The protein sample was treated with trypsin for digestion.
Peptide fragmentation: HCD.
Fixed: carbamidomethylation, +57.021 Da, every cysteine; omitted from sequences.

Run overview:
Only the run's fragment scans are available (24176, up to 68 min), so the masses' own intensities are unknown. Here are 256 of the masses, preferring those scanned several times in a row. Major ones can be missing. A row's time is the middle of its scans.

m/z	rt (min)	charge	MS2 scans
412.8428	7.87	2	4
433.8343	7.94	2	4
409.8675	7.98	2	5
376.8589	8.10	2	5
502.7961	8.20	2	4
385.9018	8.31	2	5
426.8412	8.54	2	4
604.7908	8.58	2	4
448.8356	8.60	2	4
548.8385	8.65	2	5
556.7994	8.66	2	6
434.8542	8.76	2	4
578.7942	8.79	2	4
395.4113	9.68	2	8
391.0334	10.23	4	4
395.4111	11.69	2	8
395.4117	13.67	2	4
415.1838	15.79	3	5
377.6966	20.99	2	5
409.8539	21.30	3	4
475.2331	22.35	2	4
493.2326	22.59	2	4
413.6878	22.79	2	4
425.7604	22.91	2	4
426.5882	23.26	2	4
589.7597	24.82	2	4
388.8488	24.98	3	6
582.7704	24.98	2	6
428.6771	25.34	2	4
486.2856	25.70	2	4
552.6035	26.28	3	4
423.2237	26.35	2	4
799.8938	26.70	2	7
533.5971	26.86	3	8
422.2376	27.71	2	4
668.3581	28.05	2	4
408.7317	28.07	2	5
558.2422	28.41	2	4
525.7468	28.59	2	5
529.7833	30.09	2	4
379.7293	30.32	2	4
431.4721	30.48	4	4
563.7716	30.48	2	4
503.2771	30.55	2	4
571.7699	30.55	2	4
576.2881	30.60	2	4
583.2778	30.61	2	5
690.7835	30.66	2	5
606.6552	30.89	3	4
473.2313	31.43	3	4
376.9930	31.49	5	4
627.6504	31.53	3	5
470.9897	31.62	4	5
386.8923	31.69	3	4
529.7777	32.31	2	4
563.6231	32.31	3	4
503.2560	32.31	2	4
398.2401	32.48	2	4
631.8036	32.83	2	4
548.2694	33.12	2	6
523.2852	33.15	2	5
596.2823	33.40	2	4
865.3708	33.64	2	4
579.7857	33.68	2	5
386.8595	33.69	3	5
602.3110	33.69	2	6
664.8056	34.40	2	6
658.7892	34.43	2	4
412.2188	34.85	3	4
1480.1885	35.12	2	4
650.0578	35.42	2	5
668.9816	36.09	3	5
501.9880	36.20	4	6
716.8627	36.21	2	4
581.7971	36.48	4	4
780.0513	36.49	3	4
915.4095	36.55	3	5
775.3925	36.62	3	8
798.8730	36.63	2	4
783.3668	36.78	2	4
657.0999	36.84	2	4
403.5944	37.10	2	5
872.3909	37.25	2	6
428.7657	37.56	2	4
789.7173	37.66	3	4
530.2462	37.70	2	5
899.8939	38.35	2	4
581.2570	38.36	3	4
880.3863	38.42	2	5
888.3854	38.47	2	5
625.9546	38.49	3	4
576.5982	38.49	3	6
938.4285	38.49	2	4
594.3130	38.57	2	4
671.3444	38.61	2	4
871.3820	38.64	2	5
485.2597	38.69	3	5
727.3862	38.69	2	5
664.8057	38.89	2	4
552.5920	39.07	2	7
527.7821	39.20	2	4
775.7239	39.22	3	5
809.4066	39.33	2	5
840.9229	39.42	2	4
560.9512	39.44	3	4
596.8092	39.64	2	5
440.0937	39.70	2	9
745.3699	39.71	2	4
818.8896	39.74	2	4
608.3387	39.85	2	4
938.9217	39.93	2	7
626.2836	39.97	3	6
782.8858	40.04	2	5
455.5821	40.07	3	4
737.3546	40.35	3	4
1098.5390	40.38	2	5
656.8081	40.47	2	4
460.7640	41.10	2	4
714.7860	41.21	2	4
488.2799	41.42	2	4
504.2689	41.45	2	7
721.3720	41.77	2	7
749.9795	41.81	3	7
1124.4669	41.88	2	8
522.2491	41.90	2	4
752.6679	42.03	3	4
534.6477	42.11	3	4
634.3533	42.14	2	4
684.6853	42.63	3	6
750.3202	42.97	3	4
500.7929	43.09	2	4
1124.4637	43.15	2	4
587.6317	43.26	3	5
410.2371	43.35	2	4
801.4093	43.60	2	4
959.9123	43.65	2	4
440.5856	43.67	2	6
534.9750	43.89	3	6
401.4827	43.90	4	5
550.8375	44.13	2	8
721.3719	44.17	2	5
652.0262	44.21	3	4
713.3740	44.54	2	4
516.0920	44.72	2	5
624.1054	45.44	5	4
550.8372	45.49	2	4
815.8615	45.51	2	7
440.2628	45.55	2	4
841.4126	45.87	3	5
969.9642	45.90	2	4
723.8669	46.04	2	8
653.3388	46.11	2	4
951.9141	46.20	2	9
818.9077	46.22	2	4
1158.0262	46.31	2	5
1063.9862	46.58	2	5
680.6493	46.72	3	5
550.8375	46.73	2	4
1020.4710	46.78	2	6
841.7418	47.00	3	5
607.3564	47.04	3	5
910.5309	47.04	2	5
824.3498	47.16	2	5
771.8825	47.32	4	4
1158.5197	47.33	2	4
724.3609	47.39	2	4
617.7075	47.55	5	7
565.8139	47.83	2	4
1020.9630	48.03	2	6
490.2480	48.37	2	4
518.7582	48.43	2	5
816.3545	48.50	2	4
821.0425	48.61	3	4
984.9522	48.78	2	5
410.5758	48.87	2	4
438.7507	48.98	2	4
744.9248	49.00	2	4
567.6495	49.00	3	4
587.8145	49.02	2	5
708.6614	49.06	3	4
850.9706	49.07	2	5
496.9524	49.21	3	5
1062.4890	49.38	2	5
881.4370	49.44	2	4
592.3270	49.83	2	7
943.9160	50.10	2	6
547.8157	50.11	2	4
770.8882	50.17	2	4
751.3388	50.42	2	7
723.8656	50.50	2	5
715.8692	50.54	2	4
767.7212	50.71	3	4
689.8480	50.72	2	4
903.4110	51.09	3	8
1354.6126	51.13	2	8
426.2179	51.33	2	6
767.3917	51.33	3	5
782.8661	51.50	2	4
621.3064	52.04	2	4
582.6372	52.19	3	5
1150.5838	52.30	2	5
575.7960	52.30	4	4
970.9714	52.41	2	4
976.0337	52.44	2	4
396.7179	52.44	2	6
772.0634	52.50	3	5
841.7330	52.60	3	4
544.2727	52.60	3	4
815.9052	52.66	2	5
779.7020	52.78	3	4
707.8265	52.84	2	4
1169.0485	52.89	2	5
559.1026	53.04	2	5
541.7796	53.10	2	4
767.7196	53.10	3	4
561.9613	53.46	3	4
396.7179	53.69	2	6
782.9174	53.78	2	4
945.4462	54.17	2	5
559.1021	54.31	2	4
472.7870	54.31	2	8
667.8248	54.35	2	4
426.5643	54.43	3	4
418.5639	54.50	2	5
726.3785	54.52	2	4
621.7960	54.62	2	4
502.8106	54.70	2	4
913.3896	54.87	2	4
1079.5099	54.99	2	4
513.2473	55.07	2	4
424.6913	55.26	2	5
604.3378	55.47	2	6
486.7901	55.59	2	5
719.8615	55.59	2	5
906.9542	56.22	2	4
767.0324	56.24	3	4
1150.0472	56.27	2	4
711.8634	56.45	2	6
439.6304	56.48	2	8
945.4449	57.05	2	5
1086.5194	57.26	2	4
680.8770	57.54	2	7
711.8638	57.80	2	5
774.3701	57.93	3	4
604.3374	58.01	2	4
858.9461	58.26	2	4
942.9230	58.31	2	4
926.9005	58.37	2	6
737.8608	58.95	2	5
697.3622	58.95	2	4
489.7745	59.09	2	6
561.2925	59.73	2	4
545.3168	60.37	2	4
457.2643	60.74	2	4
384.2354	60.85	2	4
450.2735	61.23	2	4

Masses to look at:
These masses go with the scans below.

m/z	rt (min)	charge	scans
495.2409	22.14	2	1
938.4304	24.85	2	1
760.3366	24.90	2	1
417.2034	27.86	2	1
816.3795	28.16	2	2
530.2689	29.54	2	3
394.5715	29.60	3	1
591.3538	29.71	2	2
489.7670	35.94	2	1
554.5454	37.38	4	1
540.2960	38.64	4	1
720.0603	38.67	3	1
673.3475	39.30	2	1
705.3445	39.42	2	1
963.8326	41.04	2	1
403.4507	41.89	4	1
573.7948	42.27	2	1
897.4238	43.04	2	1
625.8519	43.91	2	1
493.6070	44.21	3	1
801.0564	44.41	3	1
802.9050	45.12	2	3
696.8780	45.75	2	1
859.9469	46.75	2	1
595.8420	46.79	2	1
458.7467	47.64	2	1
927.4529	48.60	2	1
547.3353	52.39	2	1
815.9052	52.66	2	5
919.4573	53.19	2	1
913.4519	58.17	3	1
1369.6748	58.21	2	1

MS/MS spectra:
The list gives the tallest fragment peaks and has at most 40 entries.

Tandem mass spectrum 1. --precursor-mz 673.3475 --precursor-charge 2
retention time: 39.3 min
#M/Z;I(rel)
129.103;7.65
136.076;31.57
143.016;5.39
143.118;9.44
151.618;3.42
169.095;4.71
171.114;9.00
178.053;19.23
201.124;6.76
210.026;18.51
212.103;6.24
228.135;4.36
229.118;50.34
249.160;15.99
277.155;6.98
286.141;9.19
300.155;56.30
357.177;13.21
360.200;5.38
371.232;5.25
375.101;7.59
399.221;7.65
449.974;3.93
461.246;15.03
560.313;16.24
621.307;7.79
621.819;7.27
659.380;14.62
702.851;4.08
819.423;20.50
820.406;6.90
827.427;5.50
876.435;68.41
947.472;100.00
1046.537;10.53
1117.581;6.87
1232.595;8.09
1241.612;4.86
Top candidate: IDAVAGCVVTGAGR
Probability correct: 99%
Peak labels: 360.200 -> y4 | 461.246 -> y5 | 560.313 -> y6 | 659.380 -> y7 | 819.423 -> y8 | 876.435 -> y9 | 947.472 -> y10 | 1046.537 -> y11 | 1117.581 -> y12 | 1232.595 -> y13 | 229.118 -> b2 | 300.155 -> b3 | 399.221 -> b4 | 201.124 -> a2 | 143.118 -> int AV-28 | 171.114 -> int AV | 228.135 -> int VAG | 286.141 -> int DAV | 357.177 -> int DAVA

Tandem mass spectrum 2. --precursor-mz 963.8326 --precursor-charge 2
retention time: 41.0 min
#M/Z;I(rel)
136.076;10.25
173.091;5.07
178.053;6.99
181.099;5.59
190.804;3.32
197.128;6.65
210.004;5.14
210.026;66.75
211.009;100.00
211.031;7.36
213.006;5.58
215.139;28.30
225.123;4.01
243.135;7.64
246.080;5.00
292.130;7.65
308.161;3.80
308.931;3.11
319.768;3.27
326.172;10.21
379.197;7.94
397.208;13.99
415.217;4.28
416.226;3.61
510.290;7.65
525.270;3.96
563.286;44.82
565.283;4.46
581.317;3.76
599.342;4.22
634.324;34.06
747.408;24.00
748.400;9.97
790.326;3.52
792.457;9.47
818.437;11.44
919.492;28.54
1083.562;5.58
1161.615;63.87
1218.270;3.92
Top candidate: no confident match

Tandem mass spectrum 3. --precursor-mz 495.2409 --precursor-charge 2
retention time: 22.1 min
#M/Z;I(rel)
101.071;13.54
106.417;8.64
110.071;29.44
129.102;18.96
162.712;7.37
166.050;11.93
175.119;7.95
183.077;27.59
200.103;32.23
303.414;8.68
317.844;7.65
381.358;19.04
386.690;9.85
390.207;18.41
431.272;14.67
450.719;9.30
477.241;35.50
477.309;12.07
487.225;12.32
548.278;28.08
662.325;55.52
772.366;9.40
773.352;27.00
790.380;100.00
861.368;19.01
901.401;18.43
Top candidate: AQQNASQSR
Probability correct: 99%
Peak labels: 175.119 -> y1 | 390.207 -> y3 | 477.241 -> y4 | 548.278 -> y5 | 662.325 -> y6 | 790.380 -> y7 | 200.103 -> b2 | 772.366 -> y7-18 | 773.352 -> y7-17 | 386.690 -> y7-18^2 | 450.719 -> y8-18^2 | 183.077 -> b2-17 | 101.071 -> imm Q

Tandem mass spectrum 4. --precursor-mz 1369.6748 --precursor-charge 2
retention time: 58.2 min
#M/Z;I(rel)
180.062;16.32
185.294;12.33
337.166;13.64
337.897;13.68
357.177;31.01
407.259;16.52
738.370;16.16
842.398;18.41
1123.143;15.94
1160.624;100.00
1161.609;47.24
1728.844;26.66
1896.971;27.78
Top candidate: LQDLDQEPAPDQDLPPLVTDDIYK
Probability correct: 60%
Alternative assignments: anything else, 40%
Peak labels: 1160.624 -> y10 | 1728.844 -> y15 | 1896.971 -> y17 | 357.177 -> b3 | 842.398 -> b7

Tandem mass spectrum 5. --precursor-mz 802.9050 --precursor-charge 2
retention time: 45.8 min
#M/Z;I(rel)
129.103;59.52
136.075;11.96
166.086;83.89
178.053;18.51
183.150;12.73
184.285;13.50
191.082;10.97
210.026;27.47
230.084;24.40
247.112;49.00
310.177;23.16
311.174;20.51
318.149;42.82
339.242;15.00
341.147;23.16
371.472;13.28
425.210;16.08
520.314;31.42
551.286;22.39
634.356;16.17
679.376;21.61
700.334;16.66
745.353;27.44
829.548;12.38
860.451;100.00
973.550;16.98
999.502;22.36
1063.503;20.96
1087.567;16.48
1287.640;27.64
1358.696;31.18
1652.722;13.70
Top candidate: VM[Oxidation]AAENIPENPLKY
Probability correct: 99%
Peak labels: 310.177 -> y2 | 520.314 -> y4 | 634.356 -> y5 | 860.451 -> y7 | 1087.567 -> y9 | 1358.696 -> y12 | 247.112 -> b2 | 318.149 -> b3 | 745.353 -> b7 | 339.242 -> int PLK | 341.147 -> int PEN | 551.286 -> int PENPL | 679.376 -> int PENPLK | 136.075 -> imm Y

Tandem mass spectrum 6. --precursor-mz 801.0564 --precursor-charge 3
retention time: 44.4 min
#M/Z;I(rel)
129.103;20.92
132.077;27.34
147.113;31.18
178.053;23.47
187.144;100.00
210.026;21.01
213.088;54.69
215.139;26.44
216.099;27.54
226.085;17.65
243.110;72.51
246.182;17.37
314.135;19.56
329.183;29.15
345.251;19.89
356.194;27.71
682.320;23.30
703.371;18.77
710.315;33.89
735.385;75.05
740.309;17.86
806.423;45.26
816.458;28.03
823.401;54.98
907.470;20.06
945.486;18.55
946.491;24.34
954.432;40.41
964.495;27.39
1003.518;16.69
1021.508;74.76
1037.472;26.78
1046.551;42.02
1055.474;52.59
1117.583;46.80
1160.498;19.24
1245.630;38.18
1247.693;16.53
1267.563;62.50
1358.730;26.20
Top candidate: TINEDHIMTPDLGGTASSTDVVK
Probability correct: 99%
Peak labels: 147.113 -> y1 | 246.182 -> y2 | 345.251 -> y3 | 735.385 -> y7 | 806.423 -> y8 | 907.470 -> y9 | 964.495 -> y10 | 1021.508 -> y11 | 215.139 -> b2 | 329.183 -> b3 | 710.315 -> b6 | 823.401 -> b7 | 954.432 -> b8 | 1055.474 -> b9 | 1267.563 -> b11 | 129.103 -> y1-18 | 946.491 -> y10-18 | 1003.518 -> y11-18 | 1117.583 -> y12-17 | 1037.472 -> b9-18 | 682.320 -> b12-17^2 | 187.144 -> a2 | 213.088 -> int PD | 216.099 -> int GGT | 314.135 -> int TPD

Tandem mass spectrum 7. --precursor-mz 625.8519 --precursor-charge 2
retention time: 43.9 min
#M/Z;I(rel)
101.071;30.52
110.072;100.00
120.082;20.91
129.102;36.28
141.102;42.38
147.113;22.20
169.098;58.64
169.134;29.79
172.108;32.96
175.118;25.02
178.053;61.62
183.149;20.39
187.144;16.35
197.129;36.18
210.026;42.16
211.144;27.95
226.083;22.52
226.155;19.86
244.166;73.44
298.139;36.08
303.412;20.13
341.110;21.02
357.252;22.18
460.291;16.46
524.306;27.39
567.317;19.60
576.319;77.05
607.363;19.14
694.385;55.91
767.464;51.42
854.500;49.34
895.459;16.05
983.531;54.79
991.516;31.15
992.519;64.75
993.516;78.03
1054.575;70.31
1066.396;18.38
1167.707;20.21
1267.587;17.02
Top candidate: VPAESPALELPK
Probability correct: 99%
Peak labels: 147.113 -> y1 | 244.166 -> y2 | 357.252 -> y3 | 767.464 -> y7 | 854.500 -> y8 | 1054.575 -> y10 | 576.319 -> y11^2 | 197.129 -> b2 | 129.102 -> y1-18 | 226.155 -> y2-18 | 567.317 -> y11-18^2 | 169.134 -> a2 | 298.139 -> int PAE | 524.306 -> int PALEL

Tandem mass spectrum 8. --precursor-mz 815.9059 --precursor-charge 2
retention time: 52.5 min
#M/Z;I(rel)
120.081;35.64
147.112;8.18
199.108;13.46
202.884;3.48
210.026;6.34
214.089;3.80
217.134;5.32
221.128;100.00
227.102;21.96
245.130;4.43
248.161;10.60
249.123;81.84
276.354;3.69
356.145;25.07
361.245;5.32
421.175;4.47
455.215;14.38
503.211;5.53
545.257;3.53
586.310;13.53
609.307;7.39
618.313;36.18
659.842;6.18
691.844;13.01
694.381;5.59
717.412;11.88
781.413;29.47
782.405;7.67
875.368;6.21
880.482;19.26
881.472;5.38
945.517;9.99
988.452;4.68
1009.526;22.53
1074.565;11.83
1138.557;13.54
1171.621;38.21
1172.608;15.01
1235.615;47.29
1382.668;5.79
Top candidate: TFFPEEVSSM[Oxidation]VLTK
Probability correct: 99%
Peak labels: 147.112 -> y1 | 248.161 -> y2 | 361.245 -> y3 | 694.381 -> y6 | 781.413 -> y7 | 880.482 -> y8 | 1009.526 -> y9 | 1138.557 -> y10 | 1235.615 -> y11 | 618.313 -> y11^2 | 691.844 -> y12^2 | 249.123 -> b2 | 717.412 -> y7-64 | 1074.565 -> y10-64 | 1171.621 -> y11-64 | 586.310 -> y11-64^2 | 609.307 -> y11-18^2 | 221.128 -> a2 | 199.108 -> int PE-28 | 217.134 -> int FP-28 | 227.102 -> int PE | 245.130 -> int FP | 356.145 -> int PEE | 421.175 -> int VSSM[Oxidation] | 455.215 -> int PEEV | 503.211 -> int FPEE | 120.081 -> imm F

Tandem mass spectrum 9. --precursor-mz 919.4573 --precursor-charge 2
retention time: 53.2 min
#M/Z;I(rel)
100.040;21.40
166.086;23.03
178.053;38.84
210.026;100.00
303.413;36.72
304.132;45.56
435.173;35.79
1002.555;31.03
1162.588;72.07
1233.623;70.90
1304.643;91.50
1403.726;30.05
Top candidate: VM[Oxidation]GMVAACGLASTVLADR
Probability correct: 70%
Alternative assignments: VMGM[Oxidation]VAACGLASTVLADR, 20%
Localization is not certain.
Peak labels (first sequence): 1002.555 -> y10 | 1162.588 -> y11 | 1233.623 -> y12 | 1403.726 -> y14 | 304.132 -> b3 | 435.173 -> b4

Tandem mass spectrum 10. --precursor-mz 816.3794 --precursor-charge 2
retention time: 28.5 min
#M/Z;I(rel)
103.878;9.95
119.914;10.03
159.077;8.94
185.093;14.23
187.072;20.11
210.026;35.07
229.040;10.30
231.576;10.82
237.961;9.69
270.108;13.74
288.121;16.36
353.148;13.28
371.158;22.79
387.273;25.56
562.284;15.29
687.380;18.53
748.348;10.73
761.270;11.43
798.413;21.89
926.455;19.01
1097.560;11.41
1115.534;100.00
Top candidate: DATTQPAAQADAN[Deamidated]GTAK
Probability correct: 80%
Alternative assignments: anything else, 20%
Peak labels: 562.284 -> y6 | 748.348 -> y8 | 1115.534 -> y12 | 187.072 -> b2 | 288.121 -> b3 | 270.108 -> b3-18 | 371.158 -> b4-18 | 159.077 -> a2

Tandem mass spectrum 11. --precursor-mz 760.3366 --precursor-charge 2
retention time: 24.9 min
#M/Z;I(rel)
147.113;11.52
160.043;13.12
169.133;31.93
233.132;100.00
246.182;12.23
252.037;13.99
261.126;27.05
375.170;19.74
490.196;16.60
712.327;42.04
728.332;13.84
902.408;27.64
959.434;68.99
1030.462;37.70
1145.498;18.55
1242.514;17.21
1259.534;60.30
Top candidate: M[Oxidation]INDAGGSCHNTVK
Probability correct: 99%
Peak labels: 147.113 -> y1 | 246.182 -> y2 | 902.408 -> y8 | 959.434 -> y9 | 1030.462 -> y10 | 1145.498 -> y11 | 1259.534 -> y12 | 261.126 -> b2 | 375.170 -> b3 | 490.196 -> b4 | 1242.514 -> y12-17 | 233.132 -> a2 | 728.332 -> parent-64^2

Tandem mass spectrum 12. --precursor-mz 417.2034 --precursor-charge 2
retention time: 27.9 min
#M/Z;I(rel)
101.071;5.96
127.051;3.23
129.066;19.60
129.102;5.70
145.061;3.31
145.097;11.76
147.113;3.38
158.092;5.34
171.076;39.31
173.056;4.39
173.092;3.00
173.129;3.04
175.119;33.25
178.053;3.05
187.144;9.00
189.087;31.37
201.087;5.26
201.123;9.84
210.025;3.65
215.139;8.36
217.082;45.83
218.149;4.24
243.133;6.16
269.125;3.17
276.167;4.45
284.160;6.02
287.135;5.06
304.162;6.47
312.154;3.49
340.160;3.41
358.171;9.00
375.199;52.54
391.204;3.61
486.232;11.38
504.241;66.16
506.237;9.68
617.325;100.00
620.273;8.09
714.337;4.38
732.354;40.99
Top candidate: TDLEAER
Probability correct: 99%
Peak labels: 175.119 -> y1 | 304.162 -> y2 | 375.199 -> y3 | 504.241 -> y4 | 617.325 -> y5 | 732.354 -> y6 | 217.082 -> b2 | 158.092 -> y1-17 | 287.135 -> y2-17 | 358.171 -> y3-17 | 486.232 -> y4-18 | 714.337 -> y6-18 | 312.154 -> b3-18 | 189.087 -> a2 | 173.092 -> int EA-28 | 201.087 -> int EA | 215.139 -> int LE-28 | 243.133 -> int LE

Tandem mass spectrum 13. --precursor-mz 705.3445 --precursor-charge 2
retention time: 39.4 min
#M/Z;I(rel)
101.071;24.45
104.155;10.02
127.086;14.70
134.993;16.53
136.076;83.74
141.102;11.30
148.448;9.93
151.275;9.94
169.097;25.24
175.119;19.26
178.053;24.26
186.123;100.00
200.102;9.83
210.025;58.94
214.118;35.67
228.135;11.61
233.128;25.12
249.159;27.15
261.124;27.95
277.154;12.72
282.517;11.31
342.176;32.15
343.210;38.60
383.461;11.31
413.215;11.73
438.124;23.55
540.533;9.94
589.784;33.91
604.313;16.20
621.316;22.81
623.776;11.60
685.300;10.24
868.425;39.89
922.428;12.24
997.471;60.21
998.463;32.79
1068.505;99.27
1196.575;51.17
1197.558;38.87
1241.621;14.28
Top candidate: NVQAEYTNFPAR
Probability correct: 99%
Peak labels: 175.119 -> y1 | 343.210 -> y3 | 604.313 -> y5 | 868.425 -> y7 | 997.471 -> y8 | 1068.505 -> y9 | 1196.575 -> y10 | 214.118 -> b2 | 342.176 -> b3 | 413.215 -> b4 | 589.784 -> y10-18^2 | 186.123 -> a2 | 141.102 -> int PA-28 | 169.097 -> int PA | 200.102 -> int QA | 228.135 -> int VQ | 101.071 -> imm Q | 136.076 -> imm Y

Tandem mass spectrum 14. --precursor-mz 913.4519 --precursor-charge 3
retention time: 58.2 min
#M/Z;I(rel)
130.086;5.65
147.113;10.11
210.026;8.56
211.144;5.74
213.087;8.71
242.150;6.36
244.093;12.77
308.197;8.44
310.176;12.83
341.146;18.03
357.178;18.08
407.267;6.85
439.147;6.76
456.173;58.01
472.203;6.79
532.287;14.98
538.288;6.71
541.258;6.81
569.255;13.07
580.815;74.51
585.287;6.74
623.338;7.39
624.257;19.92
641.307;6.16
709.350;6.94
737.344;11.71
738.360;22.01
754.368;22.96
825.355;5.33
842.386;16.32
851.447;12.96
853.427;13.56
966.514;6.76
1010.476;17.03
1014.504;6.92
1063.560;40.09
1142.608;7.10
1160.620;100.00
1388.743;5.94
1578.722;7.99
Top candidate: LQDLDQEPAPDQDLPPLVTDDIYK
Probability correct: 99%
Peak labels: 147.113 -> y1 | 310.176 -> y2 | 538.288 -> y4 | 754.368 -> y6 | 853.427 -> y7 | 966.514 -> y8 | 1063.560 -> y9 | 532.287 -> y9^2 | 1160.620 -> y10 | 580.815 -> y10^2 | 1388.743 -> y12 | 242.150 -> b2 | 357.178 -> b3 | 585.287 -> b5 | 842.386 -> b7 | 1010.476 -> b9 | 1578.722 -> b14 | 130.086 -> y1-17 | 737.344 -> y6-17 | 1142.608 -> y10-18 | 825.355 -> b7-17 | 211.144 -> int LP | 213.087 -> int PD | 244.093 -> int QD | 308.197 -> int LPP | 341.146 -> int PDQ | 407.267 -> int PPLV | 456.173 -> int PDQD | 472.203 -> int QDLD | 569.255 -> int PDQDL | 623.338 -> int PPLVTD

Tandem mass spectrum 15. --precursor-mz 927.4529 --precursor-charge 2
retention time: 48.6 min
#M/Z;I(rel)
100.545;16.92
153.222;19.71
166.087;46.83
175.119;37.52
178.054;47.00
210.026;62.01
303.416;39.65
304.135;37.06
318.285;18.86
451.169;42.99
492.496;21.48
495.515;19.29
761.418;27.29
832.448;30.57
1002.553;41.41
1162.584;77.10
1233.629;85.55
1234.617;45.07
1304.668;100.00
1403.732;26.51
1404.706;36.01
Top candidate: VM[Oxidation]GM[Oxidation]VAACGLASTVLADR
Probability correct: 99%
Peak labels: 175.119 -> y1 | 761.418 -> y7 | 832.448 -> y8 | 1002.553 -> y10 | 1162.584 -> y11 | 1233.629 -> y12 | 1304.668 -> y13 | 1403.732 -> y14 | 304.135 -> b3 | 451.169 -> b4

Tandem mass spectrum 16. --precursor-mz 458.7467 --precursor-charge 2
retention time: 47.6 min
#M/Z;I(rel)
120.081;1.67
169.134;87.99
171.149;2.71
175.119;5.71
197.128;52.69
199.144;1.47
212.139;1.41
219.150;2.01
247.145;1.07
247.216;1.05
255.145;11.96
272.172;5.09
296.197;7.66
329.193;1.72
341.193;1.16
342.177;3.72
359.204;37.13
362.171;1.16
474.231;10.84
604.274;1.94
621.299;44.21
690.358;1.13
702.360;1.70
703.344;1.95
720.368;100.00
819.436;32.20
Top candidate: no confident match

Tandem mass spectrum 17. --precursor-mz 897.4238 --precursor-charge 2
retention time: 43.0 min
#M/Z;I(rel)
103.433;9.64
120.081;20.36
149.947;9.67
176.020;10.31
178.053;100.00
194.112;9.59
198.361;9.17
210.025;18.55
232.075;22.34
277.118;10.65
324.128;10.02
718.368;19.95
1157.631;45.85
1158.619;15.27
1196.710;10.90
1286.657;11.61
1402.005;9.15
Top candidate: ACFEEPTLQSNELQK
Probability correct: 90%
Peak labels: 718.368 -> y6 | 1157.631 -> y10 | 1286.657 -> y11 | 232.075 -> b2 | 120.081 -> imm F

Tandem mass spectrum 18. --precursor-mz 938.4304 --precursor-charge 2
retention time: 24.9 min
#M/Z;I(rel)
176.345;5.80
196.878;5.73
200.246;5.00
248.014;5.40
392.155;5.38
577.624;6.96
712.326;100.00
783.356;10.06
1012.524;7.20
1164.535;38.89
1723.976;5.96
Top candidate: no peptide assigned

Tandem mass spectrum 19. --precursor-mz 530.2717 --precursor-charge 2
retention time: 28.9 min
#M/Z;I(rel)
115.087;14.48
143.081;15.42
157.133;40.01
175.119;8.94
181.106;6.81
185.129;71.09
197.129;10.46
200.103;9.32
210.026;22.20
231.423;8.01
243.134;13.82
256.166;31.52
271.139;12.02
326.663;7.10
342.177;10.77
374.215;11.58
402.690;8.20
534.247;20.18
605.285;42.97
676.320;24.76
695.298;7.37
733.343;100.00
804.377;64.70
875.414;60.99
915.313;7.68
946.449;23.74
Top candidate: LAAAGAACAAGR
Probability correct: 99%
Peak labels: 175.119 -> y1 | 374.215 -> y4 | 534.247 -> y5 | 605.285 -> y6 | 676.320 -> y7 | 733.343 -> y8 | 804.377 -> y9 | 402.690 -> y9^2 | 875.414 -> y10 | 946.449 -> y11 | 185.129 -> b2 | 256.166 -> b3 | 157.133 -> a2 | 115.087 -> int AA-28 | 143.081 -> int AA | 200.103 -> int AAG | 271.139 -> int AAAG

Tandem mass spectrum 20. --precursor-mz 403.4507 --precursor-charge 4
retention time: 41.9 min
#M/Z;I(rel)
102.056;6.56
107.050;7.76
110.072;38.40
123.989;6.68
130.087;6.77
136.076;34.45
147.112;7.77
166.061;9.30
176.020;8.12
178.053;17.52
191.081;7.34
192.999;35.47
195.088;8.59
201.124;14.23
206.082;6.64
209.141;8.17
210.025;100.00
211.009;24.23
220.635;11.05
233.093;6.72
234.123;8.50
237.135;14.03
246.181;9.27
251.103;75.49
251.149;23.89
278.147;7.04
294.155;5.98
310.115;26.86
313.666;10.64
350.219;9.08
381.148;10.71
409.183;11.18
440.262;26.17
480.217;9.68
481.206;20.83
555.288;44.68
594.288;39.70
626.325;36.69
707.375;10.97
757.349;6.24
Top candidate: DYIHVEDLADGHVK
Probability correct: 90%
Peak labels: 147.112 -> y1 | 246.181 -> y2 | 440.262 -> y4 | 220.635 -> y4^2 | 555.288 -> y5 | 278.147 -> y5^2 | 626.325 -> y6 | 313.666 -> y6^2 | 757.349 -> b6 | 130.087 -> y1-17 | 251.103 -> a2 | 195.088 -> int GH | 209.141 -> int HV-28 | 237.135 -> int HV | 251.149 -> int IH | 294.155 -> int GHV | 310.115 -> int DGH | 350.219 -> int IHV | 409.183 -> int DGHV | 481.206 -> int HVED | 102.056 -> imm E | 110.072 -> imm H | 136.076 -> imm Y

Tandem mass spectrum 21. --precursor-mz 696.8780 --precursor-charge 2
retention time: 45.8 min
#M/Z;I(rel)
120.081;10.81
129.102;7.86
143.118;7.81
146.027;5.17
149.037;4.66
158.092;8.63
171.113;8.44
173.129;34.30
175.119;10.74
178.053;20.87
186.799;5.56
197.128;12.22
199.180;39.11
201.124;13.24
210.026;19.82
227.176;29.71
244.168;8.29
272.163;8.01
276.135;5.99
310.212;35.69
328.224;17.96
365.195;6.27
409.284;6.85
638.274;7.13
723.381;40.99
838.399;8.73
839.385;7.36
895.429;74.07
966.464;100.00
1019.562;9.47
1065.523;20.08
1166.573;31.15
Top candidate: LLTVAGDGSYQLR
Probability correct: 99%
Peak labels: 175.119 -> y1 | 723.381 -> y6 | 838.399 -> y7 | 895.429 -> y8 | 966.464 -> y9 | 1065.523 -> y10 | 1166.573 -> y11 | 227.176 -> b2 | 328.224 -> b3 | 158.092 -> y1-17 | 310.212 -> b3-18 | 409.284 -> b4-18 | 199.180 -> a2 | 143.118 -> int VA-28 | 171.113 -> int VA | 173.129 -> int TV-28 | 201.124 -> int TV

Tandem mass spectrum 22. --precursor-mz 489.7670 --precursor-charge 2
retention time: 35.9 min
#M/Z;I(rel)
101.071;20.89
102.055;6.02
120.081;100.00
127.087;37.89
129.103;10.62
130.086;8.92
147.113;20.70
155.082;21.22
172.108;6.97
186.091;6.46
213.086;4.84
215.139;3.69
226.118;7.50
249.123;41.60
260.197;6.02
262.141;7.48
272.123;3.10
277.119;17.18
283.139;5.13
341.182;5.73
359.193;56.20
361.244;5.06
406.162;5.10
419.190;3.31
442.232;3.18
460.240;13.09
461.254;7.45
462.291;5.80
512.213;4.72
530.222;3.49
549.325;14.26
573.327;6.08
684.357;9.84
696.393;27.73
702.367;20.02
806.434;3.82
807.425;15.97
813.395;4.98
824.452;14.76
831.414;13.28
Top candidate: GPQFSTTIK
Probability correct: 99%
Peak labels: 147.113 -> y1 | 260.197 -> y2 | 361.244 -> y3 | 462.291 -> y4 | 549.325 -> y5 | 696.393 -> y6 | 824.452 -> y7 | 461.254 -> y8^2 | 155.082 -> b2 | 283.139 -> b3 | 129.103 -> y1-18 | 130.086 -> y1-17 | 806.434 -> y7-18 | 807.425 -> y7-17 | 127.087 -> a2 | 215.139 -> int TI | 226.118 -> int PQ | 101.071 -> imm Q | 120.081 -> imm F
Apparently also in the isolation window: FEELTPDK, 2+, precursor 489.74. Ions: 262.141 -> y2 | 277.119 -> b2 | 359.193 -> y3 | 406.162 -> b3 | 460.240 -> y4 | 573.327 -> y5 | 702.367 -> y6 | 831.414 -> y7

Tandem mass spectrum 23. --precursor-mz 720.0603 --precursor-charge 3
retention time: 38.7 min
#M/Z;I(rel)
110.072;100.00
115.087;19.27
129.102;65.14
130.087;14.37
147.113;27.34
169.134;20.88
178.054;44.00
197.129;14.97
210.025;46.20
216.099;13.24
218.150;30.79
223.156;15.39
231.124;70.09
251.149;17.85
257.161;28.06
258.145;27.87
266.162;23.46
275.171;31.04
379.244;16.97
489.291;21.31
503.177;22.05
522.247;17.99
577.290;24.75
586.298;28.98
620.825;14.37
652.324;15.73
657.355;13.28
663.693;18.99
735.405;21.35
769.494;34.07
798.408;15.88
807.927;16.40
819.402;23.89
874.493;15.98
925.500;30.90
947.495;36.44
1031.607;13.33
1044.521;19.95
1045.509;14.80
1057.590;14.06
Top candidate: KHLEINPDHSIVETLRQ[Deamidated]K
Probability correct: 60%
Alternative assignments: KHLEINPDHSIVETLRQK selected as M+1, 10%; anything else, 30%
A deamidated peptide is hard to tell from a heavier isotope of the unmodified one.
Peak labels (first sequence): 147.113 -> y1 | 874.493 -> y7 | 266.162 -> b2 | 379.244 -> b3 | 735.405 -> b6 | 947.495 -> b8 | 586.298 -> b10^2 | 129.102 -> y1-18 | 130.087 -> y1-17 | 258.145 -> y2-18 | 1057.590 -> y9-17 | 577.290 -> b10-18^2 | 798.408 -> b14-18^2 | 110.072 -> imm H

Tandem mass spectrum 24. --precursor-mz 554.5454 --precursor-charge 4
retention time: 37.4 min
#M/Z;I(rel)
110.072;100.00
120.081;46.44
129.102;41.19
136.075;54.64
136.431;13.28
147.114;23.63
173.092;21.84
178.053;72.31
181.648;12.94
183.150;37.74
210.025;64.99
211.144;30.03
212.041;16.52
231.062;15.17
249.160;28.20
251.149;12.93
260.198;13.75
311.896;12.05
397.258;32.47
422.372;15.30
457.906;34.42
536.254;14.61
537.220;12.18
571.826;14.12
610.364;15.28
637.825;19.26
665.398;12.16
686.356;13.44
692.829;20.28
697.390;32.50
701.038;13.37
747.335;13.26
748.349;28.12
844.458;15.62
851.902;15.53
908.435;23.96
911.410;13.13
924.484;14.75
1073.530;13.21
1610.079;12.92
Top candidate: PPIVNKENLHNDFSNVHLK
Probability correct: 90%
Peak labels: 147.114 -> y1 | 260.198 -> y2 | 397.258 -> y3 | 610.364 -> y5 | 697.390 -> y6 | 844.458 -> y7 | 1073.530 -> y9 | 571.826 -> b10^2 | 686.356 -> b12^2 | 457.906 -> b12^3 | 129.102 -> y1-18 | 851.902 -> b15-17^2 | 110.072 -> imm H | 120.081 -> imm F

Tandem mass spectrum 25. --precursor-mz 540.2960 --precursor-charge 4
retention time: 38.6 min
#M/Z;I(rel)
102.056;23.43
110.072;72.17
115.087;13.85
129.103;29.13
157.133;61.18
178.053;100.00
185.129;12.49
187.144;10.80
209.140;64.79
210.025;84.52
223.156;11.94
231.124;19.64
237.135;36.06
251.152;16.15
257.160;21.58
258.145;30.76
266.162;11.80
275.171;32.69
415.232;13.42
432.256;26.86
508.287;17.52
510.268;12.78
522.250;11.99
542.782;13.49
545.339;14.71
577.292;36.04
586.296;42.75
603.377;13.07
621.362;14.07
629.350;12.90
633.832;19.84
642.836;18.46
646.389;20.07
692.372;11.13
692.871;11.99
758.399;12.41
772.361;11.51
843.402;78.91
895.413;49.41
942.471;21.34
Top candidate: KHLEINPDHSIVETLR[Deamidated]QK
Probability correct: 90%
Peak labels: 275.171 -> y2 | 432.256 -> y3 | 545.339 -> y4 | 646.389 -> y5 | 266.162 -> b2 | 508.287 -> b4 | 542.782 -> b9^2 | 586.296 -> b10^2 | 642.836 -> b11^2 | 692.372 -> b12^2 | 129.103 -> y1-18 | 257.160 -> y2-18 | 258.145 -> y2-17 | 415.232 -> y3-17 | 758.399 -> y6-17 | 577.292 -> b10-18^2 | 633.832 -> b11-18^2 | 102.056 -> imm E | 110.072 -> imm H | 692.871 -> b12^2+i

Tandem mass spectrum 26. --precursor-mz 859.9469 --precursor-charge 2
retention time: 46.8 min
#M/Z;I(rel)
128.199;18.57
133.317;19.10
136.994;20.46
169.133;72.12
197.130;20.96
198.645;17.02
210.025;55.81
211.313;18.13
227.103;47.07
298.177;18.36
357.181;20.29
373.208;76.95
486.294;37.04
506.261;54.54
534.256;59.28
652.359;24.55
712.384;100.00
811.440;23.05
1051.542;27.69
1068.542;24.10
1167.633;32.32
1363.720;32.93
Top candidate: EPEPVVQEVPELPEK
Probability correct: 99%
Peak labels: 373.208 -> y3 | 486.294 -> y4 | 712.384 -> y6 | 811.440 -> y7 | 1068.542 -> y9 | 1167.633 -> y10 | 1363.720 -> y12 | 227.103 -> b2 | 1051.542 -> y9-17 | 534.256 -> b5-18 | 169.133 -> int PV-28 | 197.130 -> int PV

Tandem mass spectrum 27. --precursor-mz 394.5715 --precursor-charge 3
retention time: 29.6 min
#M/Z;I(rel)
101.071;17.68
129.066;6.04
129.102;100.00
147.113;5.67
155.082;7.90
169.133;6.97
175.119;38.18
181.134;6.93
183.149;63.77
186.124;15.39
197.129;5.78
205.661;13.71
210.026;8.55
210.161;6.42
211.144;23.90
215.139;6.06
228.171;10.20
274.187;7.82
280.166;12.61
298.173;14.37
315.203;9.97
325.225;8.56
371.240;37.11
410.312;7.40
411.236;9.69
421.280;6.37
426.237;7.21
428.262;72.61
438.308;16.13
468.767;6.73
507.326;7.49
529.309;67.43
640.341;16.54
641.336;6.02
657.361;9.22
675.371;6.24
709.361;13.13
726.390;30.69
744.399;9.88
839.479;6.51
Top candidate: KVPISQTGPVR
Probability correct: 99%
Peak labels: 175.119 -> y1 | 274.187 -> y2 | 371.240 -> y3 | 186.124 -> y3^2 | 428.262 -> y4 | 529.309 -> y5 | 744.399 -> y7 | 228.171 -> b2 | 325.225 -> b3 | 438.308 -> b4 | 411.236 -> y4-17 | 640.341 -> y6-17 | 726.390 -> y7-18 | 839.479 -> y8-18 | 468.767 -> y9-18^2 | 210.161 -> b2-18 | 211.144 -> b2-17 | 421.280 -> b4-17 | 507.326 -> b5-18 | 410.312 -> a4 | 155.082 -> int GP | 169.133 -> int VP-28 | 197.129 -> int VP | 426.237 -> int PISQ | 101.071 -> imm Q

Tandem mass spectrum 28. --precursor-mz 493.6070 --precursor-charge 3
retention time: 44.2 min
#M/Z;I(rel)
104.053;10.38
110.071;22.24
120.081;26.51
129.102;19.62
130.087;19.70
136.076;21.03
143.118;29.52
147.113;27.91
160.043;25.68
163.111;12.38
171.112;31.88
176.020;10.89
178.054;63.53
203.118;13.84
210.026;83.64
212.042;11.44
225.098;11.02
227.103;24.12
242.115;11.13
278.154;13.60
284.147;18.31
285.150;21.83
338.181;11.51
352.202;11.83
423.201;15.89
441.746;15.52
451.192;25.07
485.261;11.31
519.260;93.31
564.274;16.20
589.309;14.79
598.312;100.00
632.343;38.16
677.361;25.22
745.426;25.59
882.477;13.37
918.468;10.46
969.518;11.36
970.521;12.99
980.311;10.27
Top candidate: LGLPESHILPGSMK
Probability correct: 99%
Peak labels: 147.113 -> y1 | 278.154 -> y2 | 519.260 -> y5 | 632.343 -> y6 | 745.426 -> y7 | 441.746 -> y8^2 | 969.518 -> y9 | 485.261 -> y9^2 | 598.312 -> y11^2 | 171.112 -> b2 | 129.102 -> y1-18 | 130.087 -> y1-17 | 589.309 -> y11-18^2 | 143.118 -> a2 | 225.098 -> int SH | 227.103 -> int PE | 242.115 -> int PGS | 338.181 -> int SHI | 451.192 -> int PESH | 564.274 -> int PESHI | 677.361 -> int PESHIL | 104.053 -> imm M | 110.071 -> imm H | 970.521 -> y9+i

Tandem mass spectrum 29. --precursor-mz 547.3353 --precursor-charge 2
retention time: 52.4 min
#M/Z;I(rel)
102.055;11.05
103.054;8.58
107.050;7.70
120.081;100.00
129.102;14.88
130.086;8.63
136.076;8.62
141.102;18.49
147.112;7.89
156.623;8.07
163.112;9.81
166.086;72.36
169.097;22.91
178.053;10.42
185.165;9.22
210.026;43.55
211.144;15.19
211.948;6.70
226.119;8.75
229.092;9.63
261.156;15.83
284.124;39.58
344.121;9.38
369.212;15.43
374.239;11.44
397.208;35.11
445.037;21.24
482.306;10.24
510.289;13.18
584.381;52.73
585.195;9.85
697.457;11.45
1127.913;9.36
Top candidate: PADLIPILNK
Probability correct: 99%
Peak labels: 147.112 -> y1 | 261.156 -> y2 | 374.239 -> y3 | 584.381 -> y5 | 697.457 -> y6 | 169.097 -> b2 | 284.124 -> b3 | 397.208 -> b4 | 510.289 -> b5 | 129.102 -> y1-18 | 130.086 -> y1-17 | 141.102 -> a2 | 369.212 -> a4

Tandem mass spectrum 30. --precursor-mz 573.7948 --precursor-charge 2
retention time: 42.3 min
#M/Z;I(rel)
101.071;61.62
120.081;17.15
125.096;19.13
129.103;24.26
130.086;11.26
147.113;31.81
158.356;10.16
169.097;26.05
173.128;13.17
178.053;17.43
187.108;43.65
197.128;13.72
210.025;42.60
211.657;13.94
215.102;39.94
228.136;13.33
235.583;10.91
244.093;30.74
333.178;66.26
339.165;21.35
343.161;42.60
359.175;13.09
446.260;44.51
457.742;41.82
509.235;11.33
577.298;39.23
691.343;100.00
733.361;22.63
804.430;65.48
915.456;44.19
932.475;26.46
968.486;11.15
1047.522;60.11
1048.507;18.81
Top candidate: VDQLNMLGEK
Probability correct: 99%
Peak labels: 147.113 -> y1 | 333.178 -> y3 | 446.260 -> y4 | 577.298 -> y5 | 691.343 -> y6 | 804.430 -> y7 | 932.475 -> y8 | 1047.522 -> y9 | 215.102 -> b2 | 343.161 -> b3 | 129.103 -> y1-18 | 130.086 -> y1-17 | 915.456 -> y8-17 | 457.742 -> y8-18^2 | 187.108 -> a2 | 228.136 -> int LN | 244.093 -> int DQ | 359.175 -> int LNM | 101.071 -> imm Q

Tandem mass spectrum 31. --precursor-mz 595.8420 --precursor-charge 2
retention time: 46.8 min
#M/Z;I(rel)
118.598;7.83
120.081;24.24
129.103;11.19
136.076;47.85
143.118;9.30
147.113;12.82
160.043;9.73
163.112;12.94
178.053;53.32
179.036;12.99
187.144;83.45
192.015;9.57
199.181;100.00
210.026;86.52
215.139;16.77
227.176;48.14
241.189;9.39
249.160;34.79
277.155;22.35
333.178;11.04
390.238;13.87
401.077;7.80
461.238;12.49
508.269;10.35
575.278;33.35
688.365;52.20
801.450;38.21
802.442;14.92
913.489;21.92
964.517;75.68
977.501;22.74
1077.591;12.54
Top candidate: ILYLLNQGEK
Probability correct: 99%
Peak labels: 147.113 -> y1 | 333.178 -> y3 | 461.238 -> y4 | 575.278 -> y5 | 688.365 -> y6 | 801.450 -> y7 | 964.517 -> y8 | 1077.591 -> y9 | 227.176 -> b2 | 390.238 -> b3 | 129.103 -> y1-18 | 199.181 -> a2 | 249.160 -> int LY-28 | 277.155 -> int LY | 136.076 -> imm Y

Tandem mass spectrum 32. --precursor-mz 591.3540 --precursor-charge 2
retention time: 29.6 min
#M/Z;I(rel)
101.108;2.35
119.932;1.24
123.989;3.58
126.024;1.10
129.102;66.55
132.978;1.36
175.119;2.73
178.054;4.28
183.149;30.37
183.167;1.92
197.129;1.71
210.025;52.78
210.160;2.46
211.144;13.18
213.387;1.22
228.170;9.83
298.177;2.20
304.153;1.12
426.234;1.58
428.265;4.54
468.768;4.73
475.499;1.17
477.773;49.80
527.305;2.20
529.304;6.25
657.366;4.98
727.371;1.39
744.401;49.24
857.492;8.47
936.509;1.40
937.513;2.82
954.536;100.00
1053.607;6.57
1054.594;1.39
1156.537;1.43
Same neutral mass as scan 27, in a different charge state and at about the same time. The peaks in common include that scan's b2, y1, y4, y5 and y7.
Top candidate: KVPISQTGPVR
Probability correct: 99%
Peak labels: 175.119 -> y1 | 428.265 -> y4 | 529.304 -> y5 | 657.366 -> y6 | 744.401 -> y7 | 857.492 -> y8 | 954.536 -> y9 | 477.773 -> y9^2 | 1053.607 -> y10 | 527.305 -> y10^2 | 228.170 -> b2 | 727.371 -> y7-17 | 937.513 -> y9-17 | 468.768 -> y9-18^2 | 210.160 -> b2-18 | 211.144 -> b2-17 | 101.108 -> a1 | 197.129 -> int VP | 298.177 -> int PIS | 426.234 -> int PISQ

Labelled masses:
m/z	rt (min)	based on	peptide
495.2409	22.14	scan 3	AQQNASQSR
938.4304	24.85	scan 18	unlabelled
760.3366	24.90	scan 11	M[Oxidation]INDAGGSCHNTVK
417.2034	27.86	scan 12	TDLEAER
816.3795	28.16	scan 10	DATTQPAAQADAN[Deamidated]GTAK (uncertain)
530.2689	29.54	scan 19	LAAAGAACAAGR
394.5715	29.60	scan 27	KVPISQTGPVR
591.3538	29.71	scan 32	KVPISQTGPVR
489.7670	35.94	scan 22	GPQFSTTIK
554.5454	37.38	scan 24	PPIVNKENLHNDFSNVHLK
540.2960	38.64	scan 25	KHLEINPDHSIVETLR[Deamidated]QK
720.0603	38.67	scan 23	KHLEINPDHSIVETLRQ[Deamidated]K (uncertain)
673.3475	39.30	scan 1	IDAVAGCVVTGAGR
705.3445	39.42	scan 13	NVQAEYTNFPAR
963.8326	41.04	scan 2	unlabelled
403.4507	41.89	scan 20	DYIHVEDLADGHVK
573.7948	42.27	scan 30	VDQLNMLGEK
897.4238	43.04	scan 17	ACFEEPTLQSNELQK
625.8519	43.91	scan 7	VPAESPALELPK
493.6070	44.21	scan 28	LGLPESHILPGSMK
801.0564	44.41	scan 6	TINEDHIMTPDLGGTASSTDVVK
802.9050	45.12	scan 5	VM[Oxidation]AAENIPENPLKY
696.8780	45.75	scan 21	LLTVAGDGSYQLR
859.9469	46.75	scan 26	EPEPVVQEVPELPEK
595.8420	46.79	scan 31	ILYLLNQGEK
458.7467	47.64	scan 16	unlabelled
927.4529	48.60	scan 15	VM[Oxidation]GM[Oxidation]VAACGLASTVLADR
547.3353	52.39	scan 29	PADLIPILNK
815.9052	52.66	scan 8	TFFPEEVSSM[Oxidation]VLTK
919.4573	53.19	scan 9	VM[Oxidation]GMVAACGLASTVLADR (site uncertain)
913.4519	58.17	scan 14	LQDLDQEPAPDQDLPPLVTDDIYK
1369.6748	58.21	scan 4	LQDLDQEPAPDQDLPPLVTDDIYK (uncertain)